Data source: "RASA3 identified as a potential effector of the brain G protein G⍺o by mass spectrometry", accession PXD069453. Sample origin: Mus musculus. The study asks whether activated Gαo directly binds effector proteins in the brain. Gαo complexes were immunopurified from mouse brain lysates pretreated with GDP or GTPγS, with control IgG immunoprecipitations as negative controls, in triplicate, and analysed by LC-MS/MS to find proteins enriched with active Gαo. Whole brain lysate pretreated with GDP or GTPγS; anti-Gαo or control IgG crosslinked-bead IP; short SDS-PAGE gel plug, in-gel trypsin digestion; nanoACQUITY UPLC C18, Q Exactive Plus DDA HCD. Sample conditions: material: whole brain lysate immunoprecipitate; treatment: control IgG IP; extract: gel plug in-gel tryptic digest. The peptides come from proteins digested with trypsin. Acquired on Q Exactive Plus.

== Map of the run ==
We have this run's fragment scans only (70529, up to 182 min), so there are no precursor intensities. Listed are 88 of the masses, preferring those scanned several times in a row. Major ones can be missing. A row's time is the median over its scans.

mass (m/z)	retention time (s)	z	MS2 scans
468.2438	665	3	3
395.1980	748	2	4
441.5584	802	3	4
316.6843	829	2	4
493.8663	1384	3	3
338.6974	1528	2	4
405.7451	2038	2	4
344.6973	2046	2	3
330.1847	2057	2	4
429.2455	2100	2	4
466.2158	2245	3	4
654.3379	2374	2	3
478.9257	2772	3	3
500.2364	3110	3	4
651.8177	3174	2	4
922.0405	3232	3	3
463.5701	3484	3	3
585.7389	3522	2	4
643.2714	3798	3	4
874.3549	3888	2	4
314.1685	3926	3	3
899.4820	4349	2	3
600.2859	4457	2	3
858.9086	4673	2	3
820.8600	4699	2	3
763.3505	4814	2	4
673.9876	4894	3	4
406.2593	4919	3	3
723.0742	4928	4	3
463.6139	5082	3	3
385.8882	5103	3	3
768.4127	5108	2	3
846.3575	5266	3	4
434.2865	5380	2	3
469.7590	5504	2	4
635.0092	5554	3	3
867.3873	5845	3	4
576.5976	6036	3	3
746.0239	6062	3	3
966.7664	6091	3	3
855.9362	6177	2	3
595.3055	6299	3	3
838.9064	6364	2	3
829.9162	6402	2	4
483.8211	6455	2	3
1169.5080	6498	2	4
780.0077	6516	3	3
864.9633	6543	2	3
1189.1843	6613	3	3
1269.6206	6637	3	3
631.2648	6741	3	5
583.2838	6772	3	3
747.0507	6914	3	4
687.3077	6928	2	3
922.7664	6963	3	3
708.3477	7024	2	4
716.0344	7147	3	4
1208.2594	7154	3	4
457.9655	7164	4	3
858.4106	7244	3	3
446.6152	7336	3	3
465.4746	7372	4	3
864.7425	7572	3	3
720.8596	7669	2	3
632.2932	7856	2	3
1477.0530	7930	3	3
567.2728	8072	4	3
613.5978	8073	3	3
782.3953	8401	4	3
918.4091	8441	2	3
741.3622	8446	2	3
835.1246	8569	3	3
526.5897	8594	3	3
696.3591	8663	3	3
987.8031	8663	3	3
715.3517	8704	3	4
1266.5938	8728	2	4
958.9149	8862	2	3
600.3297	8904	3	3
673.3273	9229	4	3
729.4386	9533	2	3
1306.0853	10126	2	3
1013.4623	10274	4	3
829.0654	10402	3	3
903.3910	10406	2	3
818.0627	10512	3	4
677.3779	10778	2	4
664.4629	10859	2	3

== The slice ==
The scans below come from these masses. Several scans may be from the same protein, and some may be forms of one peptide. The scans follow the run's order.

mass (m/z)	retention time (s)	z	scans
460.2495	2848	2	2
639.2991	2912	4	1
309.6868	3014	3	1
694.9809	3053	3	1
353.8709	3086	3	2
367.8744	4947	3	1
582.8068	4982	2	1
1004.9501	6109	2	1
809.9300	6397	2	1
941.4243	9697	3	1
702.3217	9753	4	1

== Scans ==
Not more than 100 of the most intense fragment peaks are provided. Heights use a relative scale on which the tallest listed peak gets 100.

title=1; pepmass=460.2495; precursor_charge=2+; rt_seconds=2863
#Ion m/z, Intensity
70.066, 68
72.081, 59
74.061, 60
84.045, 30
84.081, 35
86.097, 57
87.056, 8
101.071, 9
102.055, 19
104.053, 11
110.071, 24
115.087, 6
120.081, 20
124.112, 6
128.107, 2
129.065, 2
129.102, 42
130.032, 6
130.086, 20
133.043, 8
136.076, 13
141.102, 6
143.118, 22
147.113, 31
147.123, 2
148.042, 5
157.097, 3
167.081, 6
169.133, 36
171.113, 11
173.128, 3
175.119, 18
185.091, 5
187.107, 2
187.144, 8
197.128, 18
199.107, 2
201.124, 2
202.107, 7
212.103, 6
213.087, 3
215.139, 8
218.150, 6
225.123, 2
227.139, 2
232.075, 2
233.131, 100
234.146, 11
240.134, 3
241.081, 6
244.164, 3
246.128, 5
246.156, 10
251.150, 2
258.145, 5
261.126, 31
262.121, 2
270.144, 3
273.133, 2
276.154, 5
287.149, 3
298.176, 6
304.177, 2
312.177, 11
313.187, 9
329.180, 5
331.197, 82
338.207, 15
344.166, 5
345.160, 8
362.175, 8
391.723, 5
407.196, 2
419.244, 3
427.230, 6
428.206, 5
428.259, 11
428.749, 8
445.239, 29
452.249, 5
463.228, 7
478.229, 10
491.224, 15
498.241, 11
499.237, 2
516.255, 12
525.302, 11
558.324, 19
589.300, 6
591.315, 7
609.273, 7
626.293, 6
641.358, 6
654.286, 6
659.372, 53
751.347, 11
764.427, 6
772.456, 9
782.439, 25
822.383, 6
Match: M[Oxidation]LTINPSK, confident
Protein: Calcium/calmodulin-dependent protein kinase type II subunit alpha (Camk2a, P11798)
What each peak is: {"147.11": "y1+", "234.15": "y2+", "331.20": "y3+", "445.24": "y4+", "558.32": "y5+", "659.37": "y6+", "772.46": "y7+", "261.13": "b2+", "362.18": "b3+", "589.30": "b5+", "129.10": "y1-H2O+", "130.09": "y1-NH3+", "313.19": "y3-H2O+", "427.23": "y4-H2O+", "641.36": "y6-H2O+", "197.13": "b2-CH4SO+", "298.18": "b3-CH4SO+", "344.17": "b3-H2O+", "525.30": "b5-CH4SO+", "233.13": "a2+", "157.10": "internal PS-CO", "167.08": "internal PS-H2O", "185.09": "internal PS", "187.14": "internal LT-CO", "212.10": "internal NP", "215.14": "internal LT", "329.18": "internal TIN", "70.07": "imm P", "74.06": "imm T", "84.08": "imm K-NH3", "86.10": "imm L/I", "87.06": "imm N", "104.05": "imm M"}

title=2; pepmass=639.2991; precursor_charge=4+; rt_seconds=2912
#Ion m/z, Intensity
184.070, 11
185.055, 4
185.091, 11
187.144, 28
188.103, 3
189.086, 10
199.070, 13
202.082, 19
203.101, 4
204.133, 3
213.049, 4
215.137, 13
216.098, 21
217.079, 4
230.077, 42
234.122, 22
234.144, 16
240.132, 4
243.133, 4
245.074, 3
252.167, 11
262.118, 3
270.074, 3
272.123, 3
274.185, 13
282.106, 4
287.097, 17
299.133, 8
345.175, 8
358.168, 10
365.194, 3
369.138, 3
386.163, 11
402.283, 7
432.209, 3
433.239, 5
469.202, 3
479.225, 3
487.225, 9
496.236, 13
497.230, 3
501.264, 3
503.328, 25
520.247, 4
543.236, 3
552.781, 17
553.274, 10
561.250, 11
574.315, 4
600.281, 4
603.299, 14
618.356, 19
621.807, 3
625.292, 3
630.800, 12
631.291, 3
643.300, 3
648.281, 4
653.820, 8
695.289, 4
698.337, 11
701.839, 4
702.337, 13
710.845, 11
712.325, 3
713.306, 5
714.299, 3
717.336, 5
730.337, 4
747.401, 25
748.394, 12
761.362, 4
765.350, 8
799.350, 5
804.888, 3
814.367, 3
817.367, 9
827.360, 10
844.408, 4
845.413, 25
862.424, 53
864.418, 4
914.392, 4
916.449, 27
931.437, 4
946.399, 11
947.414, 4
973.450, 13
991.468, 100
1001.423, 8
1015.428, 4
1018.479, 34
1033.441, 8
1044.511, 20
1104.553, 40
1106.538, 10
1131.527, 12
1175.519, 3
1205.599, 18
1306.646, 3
Match: NDGVKESSESTNTTIEDEDTKVR, confident
Protein: Calcium/calmodulin-dependent protein kinase type II subunit alpha (Camk2a, P11798)
What each peak is: {"274.19": "y2+", "402.28": "y3+", "503.33": "y4+", "252.17": "y4++", "618.36": "y5+", "747.40": "y6+", "862.42": "y7+", "991.47": "y8+", "496.24": "y8++", "1104.55": "y9+", "552.78": "y9++", "1205.60": "y10+", "603.30": "y10++", "1306.65": "y11+", "653.82": "y11++", "710.85": "y12++", "761.36": "y13++", "804.89": "y14++", "230.08": "b2+", "287.10": "b3+", "386.16": "b4+", "643.30": "b6+", "730.34": "b7+", "817.37": "b8+", "946.40": "b9+", "1033.44": "b10+", "365.19": "y6-H2O++", "844.41": "y7-H2O+", "973.45": "y8-H2O+", "487.23": "y8-H2O++", "701.84": "y12-H2O++", "702.34": "y12-NH3++", "213.05": "b2-NH3+", "270.07": "b3-NH3+", "369.14": "b4-NH3+", "497.23": "b5-NH3+", "625.29": "b6-H2O+", "712.33": "b7-H2O+", "713.31": "b7-NH3+", "799.35": "b8-H2O+", "1015.43": "b10-H2O+", "202.08": "a2+", "358.17": "a4+", "185.09": "internal TT-H2O", "187.14": "internal TI-CO", "188.10": "internal TN-CO", "189.09": "internal ST", "199.07": "internal ES-H2O", "203.10": "internal TT", "215.14": "internal TI", "216.10": "internal TN", "217.08": "internal ES", "243.13": "internal IE", "245.07": "internal ED", "272.12": "internal DGV", "345.18": "internal KES", "432.21": "internal KESS"}

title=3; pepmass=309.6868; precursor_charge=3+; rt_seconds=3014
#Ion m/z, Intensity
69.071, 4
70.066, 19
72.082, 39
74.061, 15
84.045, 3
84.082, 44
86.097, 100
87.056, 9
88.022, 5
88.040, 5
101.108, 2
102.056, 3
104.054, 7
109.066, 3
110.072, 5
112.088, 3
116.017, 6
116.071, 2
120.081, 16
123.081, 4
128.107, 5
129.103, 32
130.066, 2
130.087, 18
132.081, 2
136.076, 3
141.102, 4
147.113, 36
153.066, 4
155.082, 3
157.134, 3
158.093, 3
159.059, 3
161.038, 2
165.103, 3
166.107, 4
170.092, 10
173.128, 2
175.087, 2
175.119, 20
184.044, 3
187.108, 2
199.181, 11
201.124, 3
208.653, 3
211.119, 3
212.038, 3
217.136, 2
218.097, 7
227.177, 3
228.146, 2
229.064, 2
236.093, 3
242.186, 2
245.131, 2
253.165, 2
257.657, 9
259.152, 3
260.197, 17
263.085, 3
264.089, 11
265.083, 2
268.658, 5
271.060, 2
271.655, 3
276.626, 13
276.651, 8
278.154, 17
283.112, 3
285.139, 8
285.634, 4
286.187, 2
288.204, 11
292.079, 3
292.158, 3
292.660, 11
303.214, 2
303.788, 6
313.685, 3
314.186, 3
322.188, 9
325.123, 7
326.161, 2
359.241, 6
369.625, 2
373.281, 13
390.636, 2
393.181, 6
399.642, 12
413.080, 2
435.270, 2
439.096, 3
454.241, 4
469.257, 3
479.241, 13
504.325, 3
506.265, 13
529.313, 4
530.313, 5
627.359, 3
Match: none found

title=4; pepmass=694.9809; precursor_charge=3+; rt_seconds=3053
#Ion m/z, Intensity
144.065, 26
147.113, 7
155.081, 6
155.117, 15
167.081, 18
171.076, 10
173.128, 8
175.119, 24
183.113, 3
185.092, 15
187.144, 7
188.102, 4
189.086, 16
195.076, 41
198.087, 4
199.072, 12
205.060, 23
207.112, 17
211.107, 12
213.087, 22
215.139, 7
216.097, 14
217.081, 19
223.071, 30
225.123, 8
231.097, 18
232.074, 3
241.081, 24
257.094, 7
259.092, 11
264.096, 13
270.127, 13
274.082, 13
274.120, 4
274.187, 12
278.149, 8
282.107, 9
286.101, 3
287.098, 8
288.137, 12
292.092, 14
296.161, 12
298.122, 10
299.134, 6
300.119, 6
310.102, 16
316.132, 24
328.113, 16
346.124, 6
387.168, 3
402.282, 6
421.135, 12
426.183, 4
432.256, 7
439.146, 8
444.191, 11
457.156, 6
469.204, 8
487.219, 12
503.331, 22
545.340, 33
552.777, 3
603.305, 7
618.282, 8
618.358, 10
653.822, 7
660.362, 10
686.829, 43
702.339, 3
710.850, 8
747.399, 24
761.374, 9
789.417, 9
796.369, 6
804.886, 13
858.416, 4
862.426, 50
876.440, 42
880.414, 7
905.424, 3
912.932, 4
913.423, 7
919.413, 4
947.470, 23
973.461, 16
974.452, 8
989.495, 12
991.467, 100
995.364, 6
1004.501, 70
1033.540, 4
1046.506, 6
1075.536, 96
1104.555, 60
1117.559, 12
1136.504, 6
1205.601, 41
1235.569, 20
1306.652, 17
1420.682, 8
Compared with scan 2, this peptide measures about 471.25 Da lighter. Recurring here: that scan's y9++, y10+, y10++, y11+, y11++, y12++, y13++ and y14++. Shifted by that mass: that scan's b7+ to 259.09 (b2+ here), b8+ to 346.12 (b3+ here).
Match: [Acetyl]-ESSESTNTTIEDEDTKVR, leaning
Protein: Calcium/calmodulin-dependent protein kinase type II subunit alpha (Camk2a, P11798), if the peptide is right
What each peak is: {"175.12": "y1+", "274.19": "y2+", "402.28": "y3+", "503.33": "y4+", "618.36": "y5+", "747.40": "y6+", "862.43": "y7+", "991.47": "y8+", "1104.56": "y9+", "552.78": "y9++", "1205.60": "y10+", "603.31": "y10++", "1306.65": "y11+", "653.82": "y11++", "1420.68": "y12+", "710.85": "y12++", "761.37": "y13++", "804.89": "y14++", "912.93": "y16++", "259.09": "b2+", "346.12": "b3+", "973.46": "y8-H2O+", "974.45": "y8-NH3+", "702.34": "y12-NH3++", "796.37": "y14-NH3++", "241.08": "b2-H2O+", "328.11": "b3-H2O+", "457.16": "b4-H2O+", "144.07": "a1+", "231.10": "a2+"}

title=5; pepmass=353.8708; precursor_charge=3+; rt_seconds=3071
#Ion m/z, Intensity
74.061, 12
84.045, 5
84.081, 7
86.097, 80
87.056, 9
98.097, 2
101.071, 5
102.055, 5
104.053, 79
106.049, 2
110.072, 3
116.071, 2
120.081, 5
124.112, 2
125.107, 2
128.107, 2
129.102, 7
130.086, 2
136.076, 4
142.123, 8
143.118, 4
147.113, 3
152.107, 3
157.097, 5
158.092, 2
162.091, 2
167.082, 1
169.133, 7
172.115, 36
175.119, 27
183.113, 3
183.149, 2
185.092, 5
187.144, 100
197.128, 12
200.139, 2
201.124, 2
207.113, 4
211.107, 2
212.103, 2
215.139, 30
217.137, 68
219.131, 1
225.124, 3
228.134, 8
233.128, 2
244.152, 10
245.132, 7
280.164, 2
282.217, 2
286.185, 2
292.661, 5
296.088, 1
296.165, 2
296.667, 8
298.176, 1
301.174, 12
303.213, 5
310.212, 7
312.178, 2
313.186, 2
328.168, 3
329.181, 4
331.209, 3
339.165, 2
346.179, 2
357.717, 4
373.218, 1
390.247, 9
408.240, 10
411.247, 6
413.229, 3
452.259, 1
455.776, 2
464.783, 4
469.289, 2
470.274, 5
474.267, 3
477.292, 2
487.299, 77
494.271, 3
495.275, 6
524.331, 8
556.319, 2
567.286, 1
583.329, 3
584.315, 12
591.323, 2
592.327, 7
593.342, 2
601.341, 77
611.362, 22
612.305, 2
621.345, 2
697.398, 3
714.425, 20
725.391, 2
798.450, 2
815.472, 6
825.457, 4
Match: MLTINPSKR, confident
Protein: Calcium/calmodulin-dependent protein kinase type II subunit alpha (Camk2a, P11798)
What each peak is: {"175.12": "y1+", "303.21": "y2+", "390.25": "y3+", "487.30": "y4+", "244.15": "y4++", "601.34": "y5+", "301.17": "y5++", "714.43": "y6+", "357.72": "y6++", "815.47": "y7+", "408.24": "y7++", "464.78": "y8++", "245.13": "b2+", "346.18": "b3+", "158.09": "y1-NH3+", "286.19": "y2-NH3+", "373.22": "y3-NH3+", "469.29": "y4-H2O+", "470.27": "y4-NH3+", "583.33": "y5-H2O+", "584.32": "y5-NH3+", "292.66": "y5-NH3++", "697.40": "y6-NH3+", "798.45": "y7-NH3+", "455.78": "y8-H2O++", "328.17": "b3-H2O+", "217.14": "a2+", "157.10": "internal PS-CO", "167.08": "internal PS-H2O", "185.09": "internal PS", "187.14": "internal LT-CO", "197.13": "internal LT-H2O", "200.14": "internal IN-CO", "212.10": "internal NP", "215.14": "internal LT", "228.13": "internal IN", "313.19": "internal PSK", "329.18": "internal TIN", "74.06": "imm T", "84.08": "imm K-NH3", "86.10": "imm L/I", "87.06": "imm N", "104.05": "imm M"}

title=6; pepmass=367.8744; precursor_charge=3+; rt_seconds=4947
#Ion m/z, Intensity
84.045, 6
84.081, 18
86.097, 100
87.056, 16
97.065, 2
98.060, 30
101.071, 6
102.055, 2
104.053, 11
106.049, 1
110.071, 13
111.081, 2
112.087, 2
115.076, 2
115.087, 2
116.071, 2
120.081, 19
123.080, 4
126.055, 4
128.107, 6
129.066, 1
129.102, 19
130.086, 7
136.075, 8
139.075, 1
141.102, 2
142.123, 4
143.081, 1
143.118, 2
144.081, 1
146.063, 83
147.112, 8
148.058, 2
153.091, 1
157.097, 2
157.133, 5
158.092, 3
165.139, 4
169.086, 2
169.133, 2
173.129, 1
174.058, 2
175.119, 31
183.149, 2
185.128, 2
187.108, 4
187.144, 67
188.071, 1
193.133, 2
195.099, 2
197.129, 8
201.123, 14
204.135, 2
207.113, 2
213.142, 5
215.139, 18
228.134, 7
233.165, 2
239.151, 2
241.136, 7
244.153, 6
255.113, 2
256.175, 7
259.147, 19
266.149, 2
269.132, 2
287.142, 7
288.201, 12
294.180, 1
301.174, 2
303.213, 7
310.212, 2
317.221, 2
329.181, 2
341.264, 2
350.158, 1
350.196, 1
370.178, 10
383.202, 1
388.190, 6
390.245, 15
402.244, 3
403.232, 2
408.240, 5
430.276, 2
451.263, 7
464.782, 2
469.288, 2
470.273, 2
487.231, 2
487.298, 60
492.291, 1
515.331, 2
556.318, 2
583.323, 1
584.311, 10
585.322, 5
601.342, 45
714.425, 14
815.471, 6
Against scan 5, the neutral mass is about 42.01 Da heavier. Shared peaks include that scan's y4+, y4++, y5+, y5++, y6+, y7+, y7++ and y8++. Shifted by that mass: scan 5's b2+ to 287.14, b3+ to 388.19.
Match: [Delta:H(2)C(2)]-M[Oxidation]LTINPSKR, fairly confident
Protein: Calcium/calmodulin-dependent protein kinase type II subunit alpha (Camk2a, P11798)
What each peak is: {"175.12": "y1+", "303.21": "y2+", "390.25": "y3+", "487.30": "y4+", "244.15": "y4++", "601.34": "y5+", "301.17": "y5++", "714.43": "y6+", "815.47": "y7+", "408.24": "y7++", "464.78": "y8++", "174.06": "b1+", "287.14": "b2+", "388.19": "b3+", "158.09": "y1-NH3+", "469.29": "y4-H2O+", "470.27": "y4-NH3+", "584.31": "y5-NH3+", "269.13": "b2-H2O+", "370.18": "b3-H2O+", "146.06": "a1+", "259.15": "a2+", "187.14": "internal LT-CO", "197.13": "internal LT-H2O", "215.14": "internal LT", "228.13": "internal IN", "329.18": "internal TIN", "84.08": "imm K-NH3", "86.10": "imm L/I", "87.06": "imm N", "104.05": "imm M", "112.09": "imm R-NH3"}

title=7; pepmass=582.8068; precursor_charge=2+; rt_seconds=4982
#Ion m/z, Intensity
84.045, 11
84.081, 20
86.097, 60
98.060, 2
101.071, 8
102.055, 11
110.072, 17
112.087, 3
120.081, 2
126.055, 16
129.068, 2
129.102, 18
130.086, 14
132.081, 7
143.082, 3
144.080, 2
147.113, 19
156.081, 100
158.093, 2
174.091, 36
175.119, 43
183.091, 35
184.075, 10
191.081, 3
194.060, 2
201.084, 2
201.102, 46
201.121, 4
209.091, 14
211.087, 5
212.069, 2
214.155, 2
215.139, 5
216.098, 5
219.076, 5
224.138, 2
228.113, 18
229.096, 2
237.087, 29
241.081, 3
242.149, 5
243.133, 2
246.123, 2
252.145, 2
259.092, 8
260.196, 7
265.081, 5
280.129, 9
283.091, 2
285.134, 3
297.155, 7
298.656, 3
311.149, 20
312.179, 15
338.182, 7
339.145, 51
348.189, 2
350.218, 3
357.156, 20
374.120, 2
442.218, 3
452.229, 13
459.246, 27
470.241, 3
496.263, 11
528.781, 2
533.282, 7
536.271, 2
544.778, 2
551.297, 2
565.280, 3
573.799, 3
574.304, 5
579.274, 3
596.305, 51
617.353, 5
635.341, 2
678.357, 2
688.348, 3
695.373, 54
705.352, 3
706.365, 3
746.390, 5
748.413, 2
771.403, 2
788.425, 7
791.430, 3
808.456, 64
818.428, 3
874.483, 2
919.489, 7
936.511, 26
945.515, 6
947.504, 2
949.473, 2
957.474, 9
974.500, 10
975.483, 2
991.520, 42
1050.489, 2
Match: [Acetyl]-WQIVHFHR, fairly confident
Protein: Calcium/calmodulin-dependent protein kinase type II subunit alpha (Camk2a, P11798)
What each peak is: {"175.12": "y1+", "312.18": "y2+", "459.25": "y3+", "596.31": "y4+", "298.66": "y4++", "695.37": "y5+", "348.19": "y5++", "808.46": "y6+", "936.51": "y7+", "229.10": "b1+", "357.16": "b2+", "470.24": "b3+", "706.37": "b5+", "158.09": "y1-NH3+", "442.22": "y3-NH3+", "579.27": "y4-NH3+", "791.43": "y6-NH3+", "919.49": "y7-NH3+", "339.15": "b2-H2O+", "452.23": "b3-H2O+", "551.30": "b4-H2O+", "688.35": "b5-H2O+", "201.10": "a1+", "573.80": "precursor-H2O++", "214.16": "internal QI-CO", "242.15": "internal QI", "285.13": "internal HF", "350.22": "internal IVH", "84.05": "imm Q-NH3", "86.10": "imm L/I", "101.07": "imm Q", "110.07": "imm H", "112.09": "imm R-NH3", "120.08": "imm F"}

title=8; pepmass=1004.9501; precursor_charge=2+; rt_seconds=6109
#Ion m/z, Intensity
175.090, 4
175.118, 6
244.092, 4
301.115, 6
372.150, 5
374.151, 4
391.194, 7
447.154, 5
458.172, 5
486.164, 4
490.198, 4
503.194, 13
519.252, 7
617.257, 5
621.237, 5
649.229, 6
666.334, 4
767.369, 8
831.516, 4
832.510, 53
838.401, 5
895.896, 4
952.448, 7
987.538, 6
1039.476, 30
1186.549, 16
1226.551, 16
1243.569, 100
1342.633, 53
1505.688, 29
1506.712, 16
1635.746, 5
Match: unknown
Part of the spectrum fits: MAGNEYVGFSNATFQSER, 2+, precursor 1004.45. Ions: y1+ 175.12, b4+ 374.15, y3+ 391.19, b5+ 503.19, y4+ 519.25, y6+ 767.37, y7+ 838.40, y8+ 952.45, y9+ 1039.48, y10+ 1186.55, y11+ 1243.57, y12+ 1342.63

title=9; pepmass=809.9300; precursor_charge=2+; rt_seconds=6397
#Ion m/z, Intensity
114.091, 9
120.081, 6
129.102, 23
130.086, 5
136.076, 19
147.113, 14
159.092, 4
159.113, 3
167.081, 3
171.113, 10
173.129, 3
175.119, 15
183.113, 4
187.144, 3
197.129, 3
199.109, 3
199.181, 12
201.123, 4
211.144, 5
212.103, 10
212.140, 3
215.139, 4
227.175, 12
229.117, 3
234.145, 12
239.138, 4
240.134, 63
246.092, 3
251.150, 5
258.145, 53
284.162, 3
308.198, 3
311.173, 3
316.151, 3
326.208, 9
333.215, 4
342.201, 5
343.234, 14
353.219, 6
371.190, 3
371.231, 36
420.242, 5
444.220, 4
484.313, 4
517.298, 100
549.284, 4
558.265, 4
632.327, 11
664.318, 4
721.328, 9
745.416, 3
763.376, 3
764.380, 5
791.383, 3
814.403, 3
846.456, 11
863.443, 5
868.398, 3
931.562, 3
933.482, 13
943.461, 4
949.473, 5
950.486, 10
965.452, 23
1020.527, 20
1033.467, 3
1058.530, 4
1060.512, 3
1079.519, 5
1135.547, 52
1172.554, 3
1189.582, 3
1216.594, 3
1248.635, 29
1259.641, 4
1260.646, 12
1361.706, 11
Match: GSLLIDSSTIDPSVSK, confident
Protein: 3-hydroxyisobutyrate dehydrogenase, mitochondrial (Hibadh, Q99L13)
What each peak is: {"147.11": "y1+", "234.15": "y2+", "333.22": "y3+", "420.24": "y4+", "517.30": "y5+", "632.33": "y6+", "745.42": "y7+", "846.46": "y8+", "933.48": "y9+", "1020.53": "y10+", "1135.55": "y11+", "1248.64": "y12+", "1361.71": "y13+", "258.15": "b3+", "371.23": "b4+", "484.31": "b5+", "129.10": "y1-H2O+", "130.09": "y1-NH3+", "240.13": "b3-H2O+", "353.22": "b4-H2O+", "343.23": "a4+", "173.13": "internal SL-CO", "183.11": "internal SL-H2O", "187.14": "internal TI-CO", "197.13": "internal TI-H2O", "199.18": "internal LL-CO", "201.12": "internal SL", "215.14": "internal TI", "227.18": "internal LL", "229.12": "internal ID", "284.16": "internal PSV", "316.15": "internal IDS", "342.20": "internal LID", "371.19": "internal PSVS"}

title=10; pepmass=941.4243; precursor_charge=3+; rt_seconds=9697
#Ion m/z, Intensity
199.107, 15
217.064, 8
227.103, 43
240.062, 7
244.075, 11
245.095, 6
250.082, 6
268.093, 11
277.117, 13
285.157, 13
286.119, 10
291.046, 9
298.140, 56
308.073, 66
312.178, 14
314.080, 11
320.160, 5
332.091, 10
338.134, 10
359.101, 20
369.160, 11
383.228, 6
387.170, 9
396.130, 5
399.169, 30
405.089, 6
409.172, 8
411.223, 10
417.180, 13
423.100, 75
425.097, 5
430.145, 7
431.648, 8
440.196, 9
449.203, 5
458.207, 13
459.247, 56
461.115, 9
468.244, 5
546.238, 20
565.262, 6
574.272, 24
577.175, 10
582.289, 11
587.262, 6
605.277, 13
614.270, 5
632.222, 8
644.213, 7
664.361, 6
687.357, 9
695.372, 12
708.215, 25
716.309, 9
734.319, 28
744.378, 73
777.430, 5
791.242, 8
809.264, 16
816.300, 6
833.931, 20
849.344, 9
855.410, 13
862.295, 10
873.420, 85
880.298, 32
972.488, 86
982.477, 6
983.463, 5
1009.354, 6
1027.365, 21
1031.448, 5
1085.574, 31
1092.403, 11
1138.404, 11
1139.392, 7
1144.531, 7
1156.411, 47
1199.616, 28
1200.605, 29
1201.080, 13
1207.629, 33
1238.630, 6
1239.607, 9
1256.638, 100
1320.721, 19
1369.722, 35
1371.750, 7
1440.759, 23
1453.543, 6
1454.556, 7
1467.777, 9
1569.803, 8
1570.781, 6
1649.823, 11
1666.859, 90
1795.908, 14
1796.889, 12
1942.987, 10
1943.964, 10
Match: M[Oxidation]C[Carbamidomethyl]DPGMTAFEPEALGNLVEGLDFHR, confident
Protein: Calcium/calmodulin-dependent protein kinase type II subunit alpha (Camk2a, P11798)
What each peak is: {"312.18": "y2+", "459.25": "y3+", "574.27": "y4+", "687.36": "y5+", "744.38": "y6+", "873.42": "y7+", "972.49": "y8+", "1085.57": "y9+", "1199.62": "y10+", "1256.64": "y11+", "1369.72": "y12+", "1440.76": "y13+", "1569.80": "y14+", "1666.86": "y15+", "833.93": "y15++", "1795.91": "y16+", "308.07": "b2+", "423.10": "b3+", "577.18": "b5+", "708.22": "b6+", "809.26": "b7+", "880.30": "b8+", "1027.37": "b9+", "1156.41": "b10+", "1453.54": "b13+", "855.41": "y7-H2O+", "1238.63": "y11-H2O+", "1239.61": "y11-NH3+", "1649.82": "y15-NH3+", "244.08": "b2-CH4SO+", "359.10": "b3-CH4SO+", "405.09": "b3-H2O+", "644.21": "b6-CH4SO+", "816.30": "b8-CH4SO+", "862.30": "b8-H2O+", "1009.35": "b9-H2O+", "1138.40": "b10-H2O+", "199.11": "internal EP-CO", "227.10": "internal EP", "277.12": "internal FE", "285.16": "internal LGN", "286.12": "internal PGM", "298.14": "internal PEA", "320.16": "internal TAF", "387.17": "internal PGMT", "411.22": "internal PEAL", "449.20": "internal TAFE", "458.21": "internal PGMTA", "468.24": "internal PEALG", "582.29": "internal PEALGN", "605.28": "internal PGMTAF", "1454.56": "b13+ 13C"}

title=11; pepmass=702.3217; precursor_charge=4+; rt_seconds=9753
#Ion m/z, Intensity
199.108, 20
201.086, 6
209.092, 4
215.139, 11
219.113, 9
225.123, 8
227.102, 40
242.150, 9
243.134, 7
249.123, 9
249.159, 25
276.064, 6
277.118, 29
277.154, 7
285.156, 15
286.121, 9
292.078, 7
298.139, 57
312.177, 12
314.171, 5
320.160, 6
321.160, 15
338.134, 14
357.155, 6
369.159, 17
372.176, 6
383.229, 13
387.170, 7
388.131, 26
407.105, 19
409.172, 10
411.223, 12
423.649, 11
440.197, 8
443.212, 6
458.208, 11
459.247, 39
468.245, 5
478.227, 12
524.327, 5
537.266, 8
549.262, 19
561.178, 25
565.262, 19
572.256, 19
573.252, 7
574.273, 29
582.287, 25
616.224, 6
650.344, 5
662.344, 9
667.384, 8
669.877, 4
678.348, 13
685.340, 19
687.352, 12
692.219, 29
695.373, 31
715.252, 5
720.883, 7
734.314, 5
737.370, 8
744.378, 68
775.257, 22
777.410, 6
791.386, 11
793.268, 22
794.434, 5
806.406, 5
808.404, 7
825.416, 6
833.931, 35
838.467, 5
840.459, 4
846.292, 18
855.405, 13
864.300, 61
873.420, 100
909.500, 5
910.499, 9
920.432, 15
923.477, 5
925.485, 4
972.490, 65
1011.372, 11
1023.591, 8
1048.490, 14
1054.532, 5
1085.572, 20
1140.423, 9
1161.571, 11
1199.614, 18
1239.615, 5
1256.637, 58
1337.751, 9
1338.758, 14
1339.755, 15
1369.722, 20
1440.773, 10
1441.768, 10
Compared with scan 10, the neutral mass is about 15.99 Da lighter. Shared peaks include that scan's y6+, y7+, y8+, y9+, y10+, y11+, y12+ and y15++. Shifted by that mass: that scan's b2+ to 292.08, b3+ to 407.11, b5+ to 561.18, b6+ to 692.22, b7+ to 793.27.
Match: MC[Carbamidomethyl]DPGMTAFEPEALGNLVEGLDFHR, confident
Protein: Calcium/calmodulin-dependent protein kinase type II subunit alpha (Camk2a, P11798)
What each peak is: {"312.18": "y2+", "459.25": "y3+", "574.27": "y4+", "687.35": "y5+", "744.38": "y6+", "873.42": "y7+", "972.49": "y8+", "1085.57": "y9+", "1199.61": "y10+", "1256.64": "y11+", "1369.72": "y12+", "720.88": "y13++", "833.93": "y15++", "292.08": "b2+", "407.11": "b3+", "561.18": "b5+", "692.22": "b6+", "793.27": "b7+", "864.30": "b8+", "1011.37": "b9+", "1140.42": "b10+", "855.41": "y7-H2O+", "1239.62": "y11-NH3+", "825.42": "y15-NH3++", "775.26": "b7-H2O+", "846.29": "b8-H2O+", "199.11": "internal EP-CO", "201.09": "internal EA", "209.09": "internal EP-H2O", "219.11": "internal AF", "227.10": "internal EP", "242.15": "internal ALG", "249.12": "internal FE-CO", "276.06": "internal C[Carbamidomethyl]D", "277.12": "internal FE", "285.16": "internal LGN", "286.12": "internal PGM", "298.14": "internal PEA", "314.17": "internal EAL", "320.16": "internal TAF", "387.17": "internal PGMT", "411.22": "internal PEAL", "458.21": "internal PGMTA", "468.25": "internal PEALG", "582.29": "internal PEALGN"}

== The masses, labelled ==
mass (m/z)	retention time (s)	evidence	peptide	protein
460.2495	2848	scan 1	M[Oxidation]LTINPSK	Camk2a
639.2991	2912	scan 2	NDGVKESSESTNTTIEDEDTKVR	Camk2a
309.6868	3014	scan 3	unassigned	-
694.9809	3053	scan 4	[Acetyl]-ESSESTNTTIEDEDTKVR (uncertain)	Camk2a, if the peptide is right
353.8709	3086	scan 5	MLTINPSKR	Camk2a
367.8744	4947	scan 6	[Delta:H(2)C(2)]-M[Oxidation]LTINPSKR	Camk2a
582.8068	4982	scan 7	[Acetyl]-WQIVHFHR	Camk2a
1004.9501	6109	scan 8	unassigned	-
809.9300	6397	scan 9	GSLLIDSSTIDPSVSK	Hibadh
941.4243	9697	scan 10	M[Oxidation]C[Carbamidomethyl]DPGMTAFEPEALGNLVEGLDFHR	Camk2a
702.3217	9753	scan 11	MC[Carbamidomethyl]DPGMTAFEPEALGNLVEGLDFHR	Camk2a

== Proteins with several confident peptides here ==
- Scans 1, 2, 5, 6, 7, 10 and 11: 5 peptides of Calcium/calmodulin-dependent protein kinase type II subunit alpha (Camk2a, P11798). These scans cover residues 251-259, 324-346, 372-396 and 462-469 of its 478 residues. Scan 4 may belong here too.